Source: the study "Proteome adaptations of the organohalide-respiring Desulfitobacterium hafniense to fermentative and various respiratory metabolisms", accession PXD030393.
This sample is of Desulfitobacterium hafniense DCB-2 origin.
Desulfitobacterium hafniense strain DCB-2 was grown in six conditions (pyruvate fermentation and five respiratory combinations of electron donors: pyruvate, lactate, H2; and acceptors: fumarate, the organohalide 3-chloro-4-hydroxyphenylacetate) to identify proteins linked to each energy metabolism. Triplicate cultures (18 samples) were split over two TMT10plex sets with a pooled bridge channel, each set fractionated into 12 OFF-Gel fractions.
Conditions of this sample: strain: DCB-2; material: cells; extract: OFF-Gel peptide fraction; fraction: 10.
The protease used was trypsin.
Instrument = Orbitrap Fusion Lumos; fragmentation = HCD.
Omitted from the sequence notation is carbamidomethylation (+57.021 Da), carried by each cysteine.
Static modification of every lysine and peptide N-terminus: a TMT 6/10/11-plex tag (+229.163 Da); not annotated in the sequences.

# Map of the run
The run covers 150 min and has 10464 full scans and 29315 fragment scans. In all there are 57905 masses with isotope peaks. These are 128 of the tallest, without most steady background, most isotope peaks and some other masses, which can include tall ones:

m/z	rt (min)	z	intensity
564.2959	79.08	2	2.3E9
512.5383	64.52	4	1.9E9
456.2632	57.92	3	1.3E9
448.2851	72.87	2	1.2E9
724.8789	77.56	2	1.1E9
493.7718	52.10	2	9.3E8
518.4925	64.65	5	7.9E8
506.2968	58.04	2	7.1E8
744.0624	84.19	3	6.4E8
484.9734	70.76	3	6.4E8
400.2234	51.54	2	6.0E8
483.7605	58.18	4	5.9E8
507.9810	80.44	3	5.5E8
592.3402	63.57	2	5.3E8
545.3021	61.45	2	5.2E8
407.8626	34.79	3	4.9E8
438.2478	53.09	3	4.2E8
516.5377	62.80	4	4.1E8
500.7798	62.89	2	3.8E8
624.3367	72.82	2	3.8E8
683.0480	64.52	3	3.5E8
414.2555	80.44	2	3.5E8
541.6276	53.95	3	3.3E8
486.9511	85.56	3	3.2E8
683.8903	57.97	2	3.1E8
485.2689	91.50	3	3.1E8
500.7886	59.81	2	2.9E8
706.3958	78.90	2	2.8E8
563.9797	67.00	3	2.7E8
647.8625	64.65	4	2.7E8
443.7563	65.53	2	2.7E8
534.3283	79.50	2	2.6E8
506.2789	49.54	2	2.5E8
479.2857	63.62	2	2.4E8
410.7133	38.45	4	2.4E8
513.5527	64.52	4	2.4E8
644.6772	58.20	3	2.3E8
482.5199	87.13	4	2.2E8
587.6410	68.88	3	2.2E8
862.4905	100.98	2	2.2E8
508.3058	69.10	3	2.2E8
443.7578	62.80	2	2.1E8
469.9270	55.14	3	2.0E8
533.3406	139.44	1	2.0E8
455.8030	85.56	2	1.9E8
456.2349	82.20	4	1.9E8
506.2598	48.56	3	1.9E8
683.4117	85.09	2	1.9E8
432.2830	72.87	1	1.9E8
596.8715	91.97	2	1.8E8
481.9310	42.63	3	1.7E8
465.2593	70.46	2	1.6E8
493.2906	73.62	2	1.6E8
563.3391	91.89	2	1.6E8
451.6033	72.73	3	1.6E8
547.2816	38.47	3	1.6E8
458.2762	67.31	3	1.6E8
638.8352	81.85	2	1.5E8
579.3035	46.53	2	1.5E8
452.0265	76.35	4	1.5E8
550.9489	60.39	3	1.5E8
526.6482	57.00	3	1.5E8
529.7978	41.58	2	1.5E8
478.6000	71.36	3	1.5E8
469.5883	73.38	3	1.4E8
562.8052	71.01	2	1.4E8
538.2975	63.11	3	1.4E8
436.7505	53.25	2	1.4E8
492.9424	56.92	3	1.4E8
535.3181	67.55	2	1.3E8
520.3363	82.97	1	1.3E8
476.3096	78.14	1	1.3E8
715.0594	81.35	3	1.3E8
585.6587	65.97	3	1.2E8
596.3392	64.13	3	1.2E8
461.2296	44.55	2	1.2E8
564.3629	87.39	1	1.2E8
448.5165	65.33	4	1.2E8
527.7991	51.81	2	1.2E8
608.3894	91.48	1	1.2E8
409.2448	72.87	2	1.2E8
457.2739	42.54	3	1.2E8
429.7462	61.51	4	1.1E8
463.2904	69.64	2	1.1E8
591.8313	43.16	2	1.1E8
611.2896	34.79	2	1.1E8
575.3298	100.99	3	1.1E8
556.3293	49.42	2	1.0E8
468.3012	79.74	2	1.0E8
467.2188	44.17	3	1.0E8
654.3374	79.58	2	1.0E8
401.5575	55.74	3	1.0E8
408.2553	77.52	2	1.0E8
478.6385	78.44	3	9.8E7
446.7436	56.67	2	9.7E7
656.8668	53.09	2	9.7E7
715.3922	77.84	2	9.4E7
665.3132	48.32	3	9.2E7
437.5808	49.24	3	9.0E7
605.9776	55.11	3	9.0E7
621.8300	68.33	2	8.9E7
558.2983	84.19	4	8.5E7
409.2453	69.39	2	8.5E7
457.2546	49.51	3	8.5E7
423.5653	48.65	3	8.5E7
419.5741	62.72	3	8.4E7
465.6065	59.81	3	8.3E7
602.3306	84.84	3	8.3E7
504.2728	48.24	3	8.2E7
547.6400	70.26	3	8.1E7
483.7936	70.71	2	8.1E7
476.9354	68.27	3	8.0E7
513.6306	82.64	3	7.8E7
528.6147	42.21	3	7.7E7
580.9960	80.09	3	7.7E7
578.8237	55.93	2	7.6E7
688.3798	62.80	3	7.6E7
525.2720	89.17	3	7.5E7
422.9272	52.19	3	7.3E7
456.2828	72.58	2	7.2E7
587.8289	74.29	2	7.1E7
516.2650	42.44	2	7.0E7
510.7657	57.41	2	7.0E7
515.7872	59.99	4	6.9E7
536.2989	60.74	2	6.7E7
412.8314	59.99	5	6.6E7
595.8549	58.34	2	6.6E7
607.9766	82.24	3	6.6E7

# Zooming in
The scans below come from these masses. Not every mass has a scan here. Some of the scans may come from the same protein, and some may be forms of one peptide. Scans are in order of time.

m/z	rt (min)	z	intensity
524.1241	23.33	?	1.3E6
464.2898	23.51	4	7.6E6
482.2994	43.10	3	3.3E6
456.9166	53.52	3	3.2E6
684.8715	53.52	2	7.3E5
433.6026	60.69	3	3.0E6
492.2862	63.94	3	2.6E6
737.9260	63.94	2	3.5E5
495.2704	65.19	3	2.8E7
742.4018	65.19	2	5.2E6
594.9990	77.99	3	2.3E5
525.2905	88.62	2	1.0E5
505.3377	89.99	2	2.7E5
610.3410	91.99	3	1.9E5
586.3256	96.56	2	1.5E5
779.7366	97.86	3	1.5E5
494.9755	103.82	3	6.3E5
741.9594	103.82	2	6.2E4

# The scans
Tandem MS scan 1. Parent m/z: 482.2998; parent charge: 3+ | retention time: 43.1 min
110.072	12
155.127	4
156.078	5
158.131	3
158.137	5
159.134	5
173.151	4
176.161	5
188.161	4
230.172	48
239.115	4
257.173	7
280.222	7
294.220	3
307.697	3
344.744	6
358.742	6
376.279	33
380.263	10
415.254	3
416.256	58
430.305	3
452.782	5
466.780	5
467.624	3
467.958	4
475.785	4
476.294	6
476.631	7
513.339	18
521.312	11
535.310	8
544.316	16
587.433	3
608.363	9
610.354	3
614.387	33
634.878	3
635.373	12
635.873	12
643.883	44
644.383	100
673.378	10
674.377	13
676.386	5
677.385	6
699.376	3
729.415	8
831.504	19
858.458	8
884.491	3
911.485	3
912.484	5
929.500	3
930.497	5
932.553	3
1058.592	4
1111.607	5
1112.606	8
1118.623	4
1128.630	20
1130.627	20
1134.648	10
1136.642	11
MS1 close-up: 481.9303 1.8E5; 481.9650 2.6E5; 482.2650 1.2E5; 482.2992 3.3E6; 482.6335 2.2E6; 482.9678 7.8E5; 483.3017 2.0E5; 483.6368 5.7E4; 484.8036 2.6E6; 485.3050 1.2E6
Match: none found

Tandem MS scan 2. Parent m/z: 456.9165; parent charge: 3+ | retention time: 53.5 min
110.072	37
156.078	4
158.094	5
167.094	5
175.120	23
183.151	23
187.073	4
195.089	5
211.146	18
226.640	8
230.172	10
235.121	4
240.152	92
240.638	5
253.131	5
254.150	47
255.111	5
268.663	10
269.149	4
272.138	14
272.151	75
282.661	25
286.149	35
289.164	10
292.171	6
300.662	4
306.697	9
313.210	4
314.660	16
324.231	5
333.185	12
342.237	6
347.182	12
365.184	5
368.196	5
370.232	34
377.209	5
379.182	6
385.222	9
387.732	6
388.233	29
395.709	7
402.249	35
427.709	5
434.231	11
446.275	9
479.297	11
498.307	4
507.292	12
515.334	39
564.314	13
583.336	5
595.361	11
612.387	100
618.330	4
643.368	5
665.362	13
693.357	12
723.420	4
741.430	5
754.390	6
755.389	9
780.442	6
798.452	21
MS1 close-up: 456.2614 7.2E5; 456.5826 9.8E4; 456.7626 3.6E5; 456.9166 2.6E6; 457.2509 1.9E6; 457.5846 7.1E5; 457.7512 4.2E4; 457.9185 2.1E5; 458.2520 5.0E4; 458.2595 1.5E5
Match: M(ox)GHGEPLLNR - confident, 99%
Protein: Radical SAM domain protein (Dhaf_4172, B8FTT8)
Fragment annotation: 175.12 y1 | 289.16 y2 | 402.25 y3 | 515.33 y4 | 612.39 y5 | 306.70 y5^2+ | 741.43 y6 | 798.45 y7 | 377.21 b1 | 434.23 b2 | 286.15 b3^2+ | 314.66 b4^2+ | 379.18 b5^2+ | 427.71 b6^2+ | 158.09 y1-17 | 272.14 y2-17 | 385.22 y3-17 | 498.31 y4-17 | 595.36 y5-17 | 723.42 y6-18 | 780.44 y7-18 | 370.23 b2-64 | 507.29 b3-64 | 564.31 b4-64 | 693.36 b5-64 | 167.09 GH-28 internal | 183.15 PL-28 internal | 187.07 GE internal | 195.09 GH internal | 211.15 PL internal | 324.23 PLL internal | 110.07 immonium H | 230.17 cleaved tag

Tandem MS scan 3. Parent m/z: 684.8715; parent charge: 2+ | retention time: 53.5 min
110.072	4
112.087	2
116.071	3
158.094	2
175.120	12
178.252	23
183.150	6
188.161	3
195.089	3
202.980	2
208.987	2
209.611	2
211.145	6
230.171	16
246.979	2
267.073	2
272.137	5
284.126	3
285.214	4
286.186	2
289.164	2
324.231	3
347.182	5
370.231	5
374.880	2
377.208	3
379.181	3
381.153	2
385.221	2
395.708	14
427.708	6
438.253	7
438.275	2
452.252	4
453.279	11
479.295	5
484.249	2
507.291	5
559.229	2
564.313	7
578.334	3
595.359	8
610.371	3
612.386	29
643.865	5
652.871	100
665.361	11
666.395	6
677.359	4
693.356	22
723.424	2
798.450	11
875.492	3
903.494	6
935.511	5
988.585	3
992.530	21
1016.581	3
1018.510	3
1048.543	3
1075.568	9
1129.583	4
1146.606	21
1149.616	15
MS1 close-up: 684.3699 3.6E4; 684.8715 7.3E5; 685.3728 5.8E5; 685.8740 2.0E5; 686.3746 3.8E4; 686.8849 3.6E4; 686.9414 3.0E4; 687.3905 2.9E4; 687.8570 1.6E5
Same neutral mass as scan 2, at another charge and at about the same time. Recurring here: that scan's b1, b5^2+, b6^2+, y1, y2, y5 and y7.
Match: M(ox)GHGEPLLNR - confident, 99%
Protein: Radical SAM domain protein (Dhaf_4172, B8FTT8)
Fragment annotation: 175.12 y1 | 289.16 y2 | 612.39 y5 | 798.45 y7 | 935.51 y8 | 992.53 y9 | 377.21 b1 | 379.18 b5^2+ | 427.71 b6^2+ | 484.25 b7^2+ | 158.09 y1-17 | 272.14 y2-17 | 385.22 y3-17 | 595.36 y5-17 | 723.42 y6-18 | 370.23 b2-64 | 507.29 b3-64 | 564.31 b4-64 | 693.36 b5-64 | 903.49 b7-64 | 1016.58 b8-64 | 652.87 prec-64^2+ | 284.13 GEP internal | 324.23 PLL internal | 381.15 GHGE internal | 438.28 PLLN internal | 110.07 immonium H | 112.09 immonium R-17 | 230.17 cleaved tag

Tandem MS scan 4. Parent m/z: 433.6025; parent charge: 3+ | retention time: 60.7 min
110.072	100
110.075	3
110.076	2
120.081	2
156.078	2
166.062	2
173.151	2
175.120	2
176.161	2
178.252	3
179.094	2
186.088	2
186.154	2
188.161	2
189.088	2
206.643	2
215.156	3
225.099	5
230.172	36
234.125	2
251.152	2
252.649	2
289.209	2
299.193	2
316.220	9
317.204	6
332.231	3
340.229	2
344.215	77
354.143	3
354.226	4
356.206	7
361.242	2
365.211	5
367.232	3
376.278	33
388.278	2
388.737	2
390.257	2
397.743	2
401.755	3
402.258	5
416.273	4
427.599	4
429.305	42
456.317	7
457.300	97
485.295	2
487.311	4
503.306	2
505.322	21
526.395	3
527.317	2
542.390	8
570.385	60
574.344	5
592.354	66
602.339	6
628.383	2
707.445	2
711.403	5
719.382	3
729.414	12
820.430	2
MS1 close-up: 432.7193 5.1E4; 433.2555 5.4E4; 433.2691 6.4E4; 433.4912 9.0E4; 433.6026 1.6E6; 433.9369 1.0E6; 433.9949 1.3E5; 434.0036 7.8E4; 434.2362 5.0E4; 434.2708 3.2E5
Match: NILHSEK - confident, 99%
Protein: FAD-dependent pyridine nucleotide-disulphide oxidoreductase (Dhaf_0851, B8FX28)
Fragment annotation: 376.28 y1 | 505.32 y2 | 592.35 y3 | 729.41 y4 | 365.21 y4^2+ | 344.22 b1 | 457.30 b2 | 570.39 b3 | 707.45 b4 | 354.23 b4^2+ | 397.74 b5^2+ | 487.31 y2-18 | 574.34 y3-18 | 711.40 y4-18 | 356.21 y4-18^2+ | 388.74 b5-18^2+ | 316.22 a1 | 429.31 a2 | 542.39 a3 | 427.60 prec-18^3+ | 225.10 HS internal | 251.15 LH internal | 354.14 HSE internal | 110.07 immonium H | 230.17 cleaved tag

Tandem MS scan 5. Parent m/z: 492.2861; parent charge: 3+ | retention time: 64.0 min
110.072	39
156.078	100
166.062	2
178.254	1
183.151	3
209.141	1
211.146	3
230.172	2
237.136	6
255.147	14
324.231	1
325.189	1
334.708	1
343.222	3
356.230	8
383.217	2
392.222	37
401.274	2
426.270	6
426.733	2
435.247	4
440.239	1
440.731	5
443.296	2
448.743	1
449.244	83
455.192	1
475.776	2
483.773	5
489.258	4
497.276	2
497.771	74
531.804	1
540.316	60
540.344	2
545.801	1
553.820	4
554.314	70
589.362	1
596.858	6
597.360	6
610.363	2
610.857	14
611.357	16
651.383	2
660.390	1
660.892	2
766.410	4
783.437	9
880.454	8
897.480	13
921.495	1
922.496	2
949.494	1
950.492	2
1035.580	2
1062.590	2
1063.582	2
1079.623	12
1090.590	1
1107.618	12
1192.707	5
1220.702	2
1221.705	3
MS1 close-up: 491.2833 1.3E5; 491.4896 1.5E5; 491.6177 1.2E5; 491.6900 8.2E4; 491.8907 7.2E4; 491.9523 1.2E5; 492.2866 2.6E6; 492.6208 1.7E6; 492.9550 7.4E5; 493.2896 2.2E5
Match: GRPQDNPLIVH - confident, 99%
Protein: Threonylcarbamoyl-AMP synthase (Dhaf_4831, B8FZ74)
Fragment annotation: 156.08 y1 | 255.15 y2 | 443.30 b2 | 540.34 b3 | 334.71 b4^2+ | 783.44 b5 | 392.22 b5^2+ | 897.48 b6 | 449.24 b6^2+ | 497.77 b7^2+ | 1107.62 b8 | 554.31 b8^2+ | 1220.70 b9 | 610.86 b9^2+ | 660.39 b10^2+ | 237.14 y2-18 | 426.27 b2-17 | 651.38 b4-17 | 766.41 b5-17 | 383.22 b5-18^2+ | 880.45 b6-17 | 440.24 b6-18^2+ | 440.73 b6-17^2+ | 489.26 b7-17^2+ | 1090.59 b8-17 | 545.80 b8-17^2+ | 1079.62 a8 | 1192.71 a9 | 183.15 PL-28 internal | 211.15 PL internal | 324.23 PLI internal | 325.19 NPL internal | 455.19 PQDN internal | 110.07 immonium H | 230.17 cleaved tag | 611.36 b9^2+ M+1 | 1221.71 b9 M+1

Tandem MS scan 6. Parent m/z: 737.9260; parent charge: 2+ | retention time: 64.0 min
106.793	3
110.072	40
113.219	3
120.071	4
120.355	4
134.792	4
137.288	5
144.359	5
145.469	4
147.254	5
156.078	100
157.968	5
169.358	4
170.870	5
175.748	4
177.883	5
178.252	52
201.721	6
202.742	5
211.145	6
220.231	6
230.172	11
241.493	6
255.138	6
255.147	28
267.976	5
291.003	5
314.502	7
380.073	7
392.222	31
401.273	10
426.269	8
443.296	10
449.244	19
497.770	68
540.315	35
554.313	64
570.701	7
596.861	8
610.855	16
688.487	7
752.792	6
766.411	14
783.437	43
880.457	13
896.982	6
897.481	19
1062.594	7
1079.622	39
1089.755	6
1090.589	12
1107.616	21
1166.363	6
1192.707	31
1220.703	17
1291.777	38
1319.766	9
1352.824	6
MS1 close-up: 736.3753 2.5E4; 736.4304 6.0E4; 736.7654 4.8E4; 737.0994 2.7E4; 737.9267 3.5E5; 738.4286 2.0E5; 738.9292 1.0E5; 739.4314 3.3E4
The same neutral mass as scan 5, at another charge and at about the same time. Recurring here: that scan's b6^2+, b7^2+, b8, b8^2+, b9, b9^2+, y1 and y2.
Match: GRPQDNPLIVH - confident, 99%
Protein: Threonylcarbamoyl-AMP synthase (Dhaf_4831, B8FZ74)
Fragment annotation: 156.08 y1 | 255.15 y2 | 443.30 b2 | 783.44 b5 | 392.22 b5^2+ | 897.48 b6 | 449.24 b6^2+ | 497.77 b7^2+ | 1107.62 b8 | 554.31 b8^2+ | 1220.70 b9 | 610.86 b9^2+ | 1319.77 b10 | 426.27 b2-17 | 766.41 b5-17 | 880.46 b6-17 | 1090.59 b8-17 | 1079.62 a8 | 1192.71 a9 | 1291.78 a10 | 211.15 PL internal | 110.07 immonium H | 230.17 cleaved tag

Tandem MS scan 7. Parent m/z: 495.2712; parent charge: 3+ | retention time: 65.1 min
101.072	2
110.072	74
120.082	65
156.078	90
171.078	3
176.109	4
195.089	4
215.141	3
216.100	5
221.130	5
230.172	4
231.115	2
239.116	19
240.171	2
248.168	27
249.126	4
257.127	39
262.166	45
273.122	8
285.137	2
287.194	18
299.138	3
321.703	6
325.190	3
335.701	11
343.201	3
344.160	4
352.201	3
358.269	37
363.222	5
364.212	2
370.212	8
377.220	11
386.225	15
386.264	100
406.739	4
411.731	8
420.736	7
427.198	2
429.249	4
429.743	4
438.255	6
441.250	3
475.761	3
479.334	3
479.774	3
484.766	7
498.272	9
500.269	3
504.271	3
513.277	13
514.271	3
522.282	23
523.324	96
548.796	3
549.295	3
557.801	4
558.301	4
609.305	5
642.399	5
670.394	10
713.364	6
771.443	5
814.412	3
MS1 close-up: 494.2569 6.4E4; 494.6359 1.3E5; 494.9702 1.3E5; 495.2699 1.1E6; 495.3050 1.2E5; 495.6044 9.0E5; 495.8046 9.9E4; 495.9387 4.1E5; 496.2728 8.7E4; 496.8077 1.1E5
Match: GVHFTSQGALTH - confident, 99%
Protein: Fructose-1,6-bisphosphatase (Dhaf_4837, B8FZ80)
Fragment annotation: 156.08 y1 | 257.13 y2 | 370.21 y3 | 441.25 y4 | 221.13 y4^2+ | 498.27 y5 | 713.36 y7 | 814.41 y8 | 287.19 b1 | 386.26 b2 | 523.32 b3 | 262.17 b3^2+ | 670.39 b4 | 335.70 b4^2+ | 771.44 b5 | 386.23 b5^2+ | 429.74 b6^2+ | 522.28 b8^2+ | 557.80 b9^2+ | 239.12 y2-18 | 352.20 y3-18 | 609.31 y6-17 | 377.22 b5-18^2+ | 420.74 b6-18^2+ | 484.77 b7-18^2+ | 513.28 b8-18^2+ | 548.80 b9-18^2+ | 358.27 a2 | 642.40 a4 | 215.14 LT internal | 216.10 SQ internal | 231.12 FT-18 internal | 249.13 FT internal | 273.12 SQG internal | 285.14 HF internal | 343.20 GALT internal | 344.16 SQGA internal | 101.07 immonium Q | 110.07 immonium H | 120.08 immonium F | 230.17 cleaved tag | 549.30 b9-18^2+ M+1 | 558.30 b9^2+ M+1

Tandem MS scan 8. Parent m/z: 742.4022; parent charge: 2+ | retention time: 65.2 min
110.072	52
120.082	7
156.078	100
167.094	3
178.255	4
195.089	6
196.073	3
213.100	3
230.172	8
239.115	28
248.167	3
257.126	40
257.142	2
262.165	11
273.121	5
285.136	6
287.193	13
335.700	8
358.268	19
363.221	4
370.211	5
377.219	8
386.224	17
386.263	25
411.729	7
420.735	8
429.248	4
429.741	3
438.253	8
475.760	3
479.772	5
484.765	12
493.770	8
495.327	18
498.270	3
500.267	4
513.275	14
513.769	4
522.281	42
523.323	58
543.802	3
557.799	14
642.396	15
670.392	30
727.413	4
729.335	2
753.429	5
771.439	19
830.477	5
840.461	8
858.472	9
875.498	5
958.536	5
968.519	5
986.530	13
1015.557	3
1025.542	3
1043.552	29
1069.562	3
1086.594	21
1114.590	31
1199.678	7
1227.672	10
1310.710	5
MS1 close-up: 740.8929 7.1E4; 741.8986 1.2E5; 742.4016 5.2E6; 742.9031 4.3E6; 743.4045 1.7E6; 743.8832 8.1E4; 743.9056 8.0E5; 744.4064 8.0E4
The same neutral mass as scan 7, in a different charge state and at about the same time. The peaks in common include that scan's b5, b6^2+, b8^2+, b9^2+, y1, y2, y3 and y5.
Match: GVHFTSQGALTH - confident, 99%
Protein: Fructose-1,6-bisphosphatase (Dhaf_4837, B8FZ80)
Fragment annotation: 156.08 y1 | 257.13 y2 | 370.21 y3 | 498.27 y5 | 287.19 b1 | 386.26 b2 | 523.32 b3 | 670.39 b4 | 771.44 b5 | 858.47 b6 | 429.74 b6^2+ | 986.53 b7 | 493.77 b7^2+ | 1043.55 b8 | 522.28 b8^2+ | 1114.59 b9 | 557.80 b9^2+ | 1227.67 b10 | 239.12 y2-18 | 753.43 b5-18 | 840.46 b6-18 | 420.74 b6-18^2+ | 968.52 b7-18 | 484.77 b7-18^2+ | 1025.54 b8-18 | 513.28 b8-18^2+ | 513.77 b8-17^2+ | 1310.71 b11-18 | 358.27 a2 | 495.33 a3 | 642.40 a4 | 830.48 a6 | 958.54 a7 | 1015.56 a8 | 1086.59 a9 | 1199.68 a10 | 257.14 HF-28 internal | 273.12 SQG internal | 285.14 HF internal | 110.07 immonium H | 120.08 immonium F | 230.17 cleaved tag

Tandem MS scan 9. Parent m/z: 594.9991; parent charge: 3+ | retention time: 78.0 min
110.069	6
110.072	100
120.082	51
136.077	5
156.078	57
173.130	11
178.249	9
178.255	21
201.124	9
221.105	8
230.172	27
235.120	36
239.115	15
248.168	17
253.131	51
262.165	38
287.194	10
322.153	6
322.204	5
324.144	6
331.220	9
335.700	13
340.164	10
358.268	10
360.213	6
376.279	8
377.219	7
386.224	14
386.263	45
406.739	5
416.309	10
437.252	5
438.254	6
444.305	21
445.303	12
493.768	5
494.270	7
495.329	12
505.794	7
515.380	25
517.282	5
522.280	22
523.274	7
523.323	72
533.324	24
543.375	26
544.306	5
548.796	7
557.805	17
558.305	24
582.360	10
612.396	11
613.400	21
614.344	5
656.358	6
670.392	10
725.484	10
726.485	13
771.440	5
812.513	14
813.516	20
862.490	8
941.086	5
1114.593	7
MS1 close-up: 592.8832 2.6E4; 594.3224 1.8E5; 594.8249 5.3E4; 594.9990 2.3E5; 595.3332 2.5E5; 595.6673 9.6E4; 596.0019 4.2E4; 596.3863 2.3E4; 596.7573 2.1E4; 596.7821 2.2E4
Compared with scan 7, the neutral mass is about 299.18 Da heavier. The peaks in common include scan 7's b3, b3^2+, b4, b4^2+, b5, b5^2+, b8^2+ and b9^2+.
Match: GVHFTSQGALTHTVV - confident, 99%
Protein: Fructose-1,6-bisphosphatase (Dhaf_4837, B8FZ80)
Fragment annotation: 287.19 b1 | 386.26 b2 | 523.32 b3 | 262.17 b3^2+ | 670.39 b4 | 335.70 b4^2+ | 771.44 b5 | 386.22 b5^2+ | 493.77 b7^2+ | 522.28 b8^2+ | 1114.59 b9 | 557.81 b9^2+ | 614.34 b10^2+ | 437.25 y4-18 | 377.22 b5-18^2+ | 548.80 b9-18^2+ | 656.36 b11-17^2+ | 358.27 a2 | 495.33 a3 | 173.13 TV-28 internal | 201.12 TV internal | 221.11 TH-18 internal | 239.12 TH internal | 322.15 THT-18 internal | 340.16 THT internal | 110.07 immonium H | 120.08 immonium F | 230.17 cleaved tag

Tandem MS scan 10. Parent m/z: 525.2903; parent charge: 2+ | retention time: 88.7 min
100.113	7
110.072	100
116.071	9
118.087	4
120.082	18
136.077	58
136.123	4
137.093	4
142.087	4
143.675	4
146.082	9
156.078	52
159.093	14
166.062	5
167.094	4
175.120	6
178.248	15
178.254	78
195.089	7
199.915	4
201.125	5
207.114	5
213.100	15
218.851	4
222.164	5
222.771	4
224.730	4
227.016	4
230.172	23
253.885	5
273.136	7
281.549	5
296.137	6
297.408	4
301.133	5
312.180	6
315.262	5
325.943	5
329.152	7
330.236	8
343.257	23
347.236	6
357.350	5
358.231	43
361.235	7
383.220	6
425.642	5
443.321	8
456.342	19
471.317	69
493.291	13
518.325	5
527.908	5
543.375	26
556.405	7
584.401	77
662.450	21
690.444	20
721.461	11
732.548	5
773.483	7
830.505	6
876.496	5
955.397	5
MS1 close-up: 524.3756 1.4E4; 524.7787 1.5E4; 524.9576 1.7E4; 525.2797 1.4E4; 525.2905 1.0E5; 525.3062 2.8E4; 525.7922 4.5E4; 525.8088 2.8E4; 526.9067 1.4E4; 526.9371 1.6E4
Match: LLSFM(ox)GH - confident, 99%
Protein: Radical SAM domain protein (Dhaf_4172, B8FTT8)
Fragment annotation: 156.08 y1 | 213.10 y2 | 343.26 b1 | 456.34 b2 | 543.38 b3 | 690.44 b4 | 195.09 y2-18 | 296.14 y3-64 | 773.48 b5-64 | 830.51 b6-64 | 876.50 b6-18 | 315.26 a1 | 662.45 a4 | 493.29 prec-64^2+ | 110.07 immonium H | 120.08 immonium F | 230.17 cleaved tag

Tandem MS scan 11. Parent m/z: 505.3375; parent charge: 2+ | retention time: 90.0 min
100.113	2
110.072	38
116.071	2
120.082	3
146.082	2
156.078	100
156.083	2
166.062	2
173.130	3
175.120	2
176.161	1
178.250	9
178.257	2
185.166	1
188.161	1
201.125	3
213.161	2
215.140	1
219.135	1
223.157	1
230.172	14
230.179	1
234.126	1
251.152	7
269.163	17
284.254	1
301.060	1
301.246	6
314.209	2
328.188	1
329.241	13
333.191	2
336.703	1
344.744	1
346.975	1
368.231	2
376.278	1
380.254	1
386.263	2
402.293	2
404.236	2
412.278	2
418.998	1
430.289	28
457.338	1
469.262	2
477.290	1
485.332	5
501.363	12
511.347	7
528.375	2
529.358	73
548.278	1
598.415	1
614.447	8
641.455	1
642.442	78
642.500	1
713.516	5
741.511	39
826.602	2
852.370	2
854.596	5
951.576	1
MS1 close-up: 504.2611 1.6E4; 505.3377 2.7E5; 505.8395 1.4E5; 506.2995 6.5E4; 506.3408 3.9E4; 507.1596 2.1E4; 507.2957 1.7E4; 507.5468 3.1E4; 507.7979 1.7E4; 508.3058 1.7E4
Match: VTVIVLH - confident, 98%
Protein: FAD-dependent pyridine nucleotide-disulphide oxidoreductase (Dhaf_0851, B8FX28)
Fragment annotation: 156.08 y1 | 269.16 y2 | 368.23 y3 | 329.24 b1 | 430.29 b2 | 529.36 b3 | 642.44 b4 | 741.51 b5 | 854.60 b6 | 251.15 y2-18 | 412.28 b2-18 | 511.35 b3-18 | 301.25 a1 | 402.29 a2 | 501.36 a3 | 614.45 a4 | 713.52 a5 | 826.60 a6 | 173.13 TV-28 internal | 185.17 VI-28 internal | 201.13 TV internal | 213.16 VI internal | 314.21 TVI internal | 110.07 immonium H | 230.17 cleaved tag

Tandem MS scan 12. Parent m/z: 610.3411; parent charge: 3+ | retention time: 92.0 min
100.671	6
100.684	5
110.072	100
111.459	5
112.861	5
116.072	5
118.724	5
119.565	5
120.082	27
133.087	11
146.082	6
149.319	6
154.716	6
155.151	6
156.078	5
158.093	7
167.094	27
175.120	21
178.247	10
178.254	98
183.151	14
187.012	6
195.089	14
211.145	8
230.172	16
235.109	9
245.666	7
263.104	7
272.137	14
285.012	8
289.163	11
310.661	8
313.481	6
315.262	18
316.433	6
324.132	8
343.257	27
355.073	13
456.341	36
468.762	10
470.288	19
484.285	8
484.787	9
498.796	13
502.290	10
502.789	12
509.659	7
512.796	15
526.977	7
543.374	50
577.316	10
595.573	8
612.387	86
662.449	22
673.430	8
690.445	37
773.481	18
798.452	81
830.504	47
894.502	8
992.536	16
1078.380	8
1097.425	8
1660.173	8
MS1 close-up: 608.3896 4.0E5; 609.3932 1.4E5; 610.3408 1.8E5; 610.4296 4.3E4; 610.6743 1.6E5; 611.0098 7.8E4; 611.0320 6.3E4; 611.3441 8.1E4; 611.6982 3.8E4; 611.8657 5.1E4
Compared with scan 3, the neutral mass is about 460.27 Da heavier. Shared peaks include that scan's y1, y2, y5, y7 and y9.
Match: LLSFM(ox)GHGEPLLNR - confident, 99%
Protein: Radical SAM domain protein (Dhaf_4172, B8FTT8)
Fragment annotation: 175.12 y1 | 289.16 y2 | 612.39 y5 | 798.45 y7 | 992.54 y9 | 343.26 b1 | 456.34 b2 | 543.37 b3 | 690.45 b4 | 894.50 b6 | 158.09 y1-17 | 272.14 y2-17 | 773.48 b5-64 | 830.50 b6-64 | 315.26 a1 | 662.45 a4 | 167.09 GH-28 internal | 183.15 PL-28 internal | 195.09 GH internal | 211.15 PL internal | 235.11 SF internal | 324.13 HGE internal | 110.07 immonium H | 120.08 immonium F | 230.17 cleaved tag

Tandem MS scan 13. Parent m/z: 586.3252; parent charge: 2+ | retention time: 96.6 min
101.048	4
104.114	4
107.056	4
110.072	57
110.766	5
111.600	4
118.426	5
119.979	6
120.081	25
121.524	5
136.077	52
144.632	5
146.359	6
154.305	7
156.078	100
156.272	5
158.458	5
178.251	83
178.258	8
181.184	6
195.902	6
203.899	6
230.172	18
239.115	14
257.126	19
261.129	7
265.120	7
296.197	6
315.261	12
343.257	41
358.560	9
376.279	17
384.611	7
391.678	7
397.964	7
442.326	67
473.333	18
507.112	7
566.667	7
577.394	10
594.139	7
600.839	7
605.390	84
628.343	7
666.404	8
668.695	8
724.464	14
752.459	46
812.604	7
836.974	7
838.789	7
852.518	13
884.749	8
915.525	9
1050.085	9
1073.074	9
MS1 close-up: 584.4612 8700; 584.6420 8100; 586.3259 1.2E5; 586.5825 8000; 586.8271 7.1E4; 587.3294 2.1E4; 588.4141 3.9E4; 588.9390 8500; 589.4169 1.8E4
Match: LVYFYTH - confident, 98%
Protein: Radical SAM domain protein (Dhaf_4172, B8FTT8)
Fragment annotation: 156.08 y1 | 257.13 y2 | 343.26 b1 | 442.33 b2 | 605.39 b3 | 752.46 b4 | 915.53 b5 | 239.12 y2-18 | 315.26 a1 | 577.39 a3 | 724.46 a4 | 265.12 YT internal | 110.07 immonium H | 120.08 immonium F | 136.08 immonium Y | 230.17 cleaved tag

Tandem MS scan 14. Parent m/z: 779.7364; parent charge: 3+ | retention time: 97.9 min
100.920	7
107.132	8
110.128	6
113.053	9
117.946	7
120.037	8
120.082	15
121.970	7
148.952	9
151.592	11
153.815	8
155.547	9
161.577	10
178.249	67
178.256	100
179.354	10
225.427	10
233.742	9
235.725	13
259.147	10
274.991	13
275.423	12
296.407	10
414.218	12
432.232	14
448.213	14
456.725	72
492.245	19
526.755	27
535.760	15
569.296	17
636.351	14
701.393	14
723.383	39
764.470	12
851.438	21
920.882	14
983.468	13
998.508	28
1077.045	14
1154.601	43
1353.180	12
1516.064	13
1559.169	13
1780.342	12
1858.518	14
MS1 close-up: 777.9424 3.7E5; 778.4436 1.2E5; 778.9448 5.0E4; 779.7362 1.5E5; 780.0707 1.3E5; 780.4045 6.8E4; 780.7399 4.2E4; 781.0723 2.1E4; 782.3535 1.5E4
Match: N(deam)SHTGQGASLGVFQSFGSLGR - confident, 98%
Protein: Major facilitator superfamily MFS_1 (Dhaf_3226, B8G1J2)
Fragment annotation: 636.35 y6 | 723.38 y7 | 851.44 y8 | 998.51 y9 | 1154.60 y11 | 432.23 b2 | 569.30 b3 | 456.73 b7^2+ | 492.25 b8^2+ | 535.76 b9^2+ | 414.22 b2-18 | 448.21 b7-17^2+ | 526.76 b9-18^2+ | 120.08 immonium F

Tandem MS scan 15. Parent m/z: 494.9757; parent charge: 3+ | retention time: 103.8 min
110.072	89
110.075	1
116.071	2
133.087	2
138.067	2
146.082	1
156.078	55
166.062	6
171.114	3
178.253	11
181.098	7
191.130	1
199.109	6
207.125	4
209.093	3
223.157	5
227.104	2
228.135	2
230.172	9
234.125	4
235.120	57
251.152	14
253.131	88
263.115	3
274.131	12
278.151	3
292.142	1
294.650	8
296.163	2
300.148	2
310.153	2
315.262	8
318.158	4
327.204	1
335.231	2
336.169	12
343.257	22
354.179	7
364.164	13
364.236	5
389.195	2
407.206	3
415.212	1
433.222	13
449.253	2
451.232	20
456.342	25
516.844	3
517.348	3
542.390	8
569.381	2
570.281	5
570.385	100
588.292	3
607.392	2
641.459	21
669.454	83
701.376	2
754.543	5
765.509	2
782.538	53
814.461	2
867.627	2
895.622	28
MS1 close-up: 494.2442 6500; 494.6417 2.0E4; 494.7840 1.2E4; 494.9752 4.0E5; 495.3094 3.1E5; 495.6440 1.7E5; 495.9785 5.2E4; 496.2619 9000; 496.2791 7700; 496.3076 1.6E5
Match: ILNVLLHPTPH - confident, 99%
Protein: Polysulphide reductase NrfD (Dhaf_0260, B8G0Q9)
Fragment annotation: 156.08 y1 | 253.13 y2 | 354.18 y3 | 451.23 y4 | 588.29 y5 | 294.65 y5^2+ | 701.38 y6 | 814.46 y7 | 343.26 b1 | 456.34 b2 | 570.39 b3 | 669.45 b4 | 782.54 b5 | 895.62 b6 | 516.84 b7^2+ | 138.07 y1-18 | 235.12 y2-18 | 336.17 y3-18 | 433.22 y4-18 | 570.28 y5-18 | 765.51 b5-17 | 315.26 a1 | 542.39 a3 | 641.46 a4 | 754.54 a5 | 867.63 a6 | 171.11 PT-28 internal | 181.10 PT-18 internal | 199.11 PT internal | 223.16 LH-28 internal | 228.14 LN internal | 251.15 LH internal | 278.15 PTP-18 internal | 296.16 PTP internal | 327.20 LNV internal | 364.24 LLH internal | 449.25 LHPT internal | 110.07 immonium H | 230.17 cleaved tag | 517.35 b7^2+ M+1

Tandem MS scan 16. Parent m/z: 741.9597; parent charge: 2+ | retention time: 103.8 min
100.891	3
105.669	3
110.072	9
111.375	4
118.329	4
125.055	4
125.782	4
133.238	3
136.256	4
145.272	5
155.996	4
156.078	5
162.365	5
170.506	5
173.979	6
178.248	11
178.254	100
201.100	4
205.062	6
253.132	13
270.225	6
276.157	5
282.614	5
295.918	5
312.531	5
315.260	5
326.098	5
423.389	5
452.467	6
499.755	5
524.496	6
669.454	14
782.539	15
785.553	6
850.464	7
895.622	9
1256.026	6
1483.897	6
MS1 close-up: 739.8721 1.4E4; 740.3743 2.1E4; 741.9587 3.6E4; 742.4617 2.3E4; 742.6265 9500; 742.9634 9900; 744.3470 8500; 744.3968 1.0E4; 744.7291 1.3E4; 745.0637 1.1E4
Same neutral mass as scan 15, at another charge and at about the same time. Shared peaks include scan 15's b4, b5, b6, y1 and y2.
Match: ILNVLLHPTPH - confident, 99%
Protein: Polysulphide reductase NrfD (Dhaf_0260, B8G0Q9)
Fragment annotation: 156.08 y1 | 253.13 y2 | 669.45 b4 | 782.54 b5 | 895.62 b6 | 315.26 a1 | 110.07 immonium H

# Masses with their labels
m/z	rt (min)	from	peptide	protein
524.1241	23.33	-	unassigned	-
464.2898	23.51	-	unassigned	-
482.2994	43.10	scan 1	unassigned	-
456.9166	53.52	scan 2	M(ox)GHGEPLLNR	Radical SAM domain protein (B8FTT8)
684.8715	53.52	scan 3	M(ox)GHGEPLLNR	Radical SAM domain protein (B8FTT8)
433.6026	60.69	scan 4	NILHSEK	FAD-dependent pyridine nucleotide-disulphide oxidoreductase (B8FX28)
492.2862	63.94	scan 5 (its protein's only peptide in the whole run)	GRPQDNPLIVH	Threonylcarbamoyl-AMP synthase (B8FZ74) (rests on one peptide)
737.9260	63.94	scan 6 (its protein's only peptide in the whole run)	GRPQDNPLIVH	Threonylcarbamoyl-AMP synthase (B8FZ74) (rests on one peptide)
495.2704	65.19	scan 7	GVHFTSQGALTH	Fructose-1,6-bisphosphatase (B8FZ80)
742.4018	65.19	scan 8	GVHFTSQGALTH	Fructose-1,6-bisphosphatase (B8FZ80)
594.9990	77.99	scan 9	GVHFTSQGALTHTVV	Fructose-1,6-bisphosphatase (B8FZ80)
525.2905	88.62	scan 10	LLSFM(ox)GH	Radical SAM domain protein (B8FTT8)
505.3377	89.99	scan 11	VTVIVLH	FAD-dependent pyridine nucleotide-disulphide oxidoreductase (B8FX28)
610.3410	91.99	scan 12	LLSFM(ox)GHGEPLLNR	Radical SAM domain protein (B8FTT8)
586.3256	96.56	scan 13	LVYFYTH	Radical SAM domain protein (B8FTT8)
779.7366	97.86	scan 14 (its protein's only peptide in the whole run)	N(deam)SHTGQGASLGVFQSFGSLGR	Major facilitator superfamily MFS_1 (B8G1J2) (rests on one peptide)
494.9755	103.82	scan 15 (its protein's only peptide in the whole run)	ILNVLLHPTPH	Polysulphide reductase NrfD (B8G0Q9) (rests on one peptide)
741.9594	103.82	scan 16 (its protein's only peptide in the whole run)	ILNVLLHPTPH	Polysulphide reductase NrfD (B8G0Q9) (rests on one peptide)

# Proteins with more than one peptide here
- Scans 2, 3, 10, 12 and 13: 4 peptides of Radical SAM domain protein (Dhaf_4172, B8FTT8). These scans cover residues 83-96 and 168-174 of its 338 residues.
- Scans 4 and 11: 2 peptides of FAD-dependent pyridine nucleotide-disulphide oxidoreductase (Dhaf_0851, B8FX28). These scans cover residues 170-176 and 315-321 of its 406 residues.
- Scans 7, 8 and 9: 2 peptides of Fructose-1,6-bisphosphatase (Dhaf_4837, B8FZ80). These scans cover residues 287-301 of its 330 residues.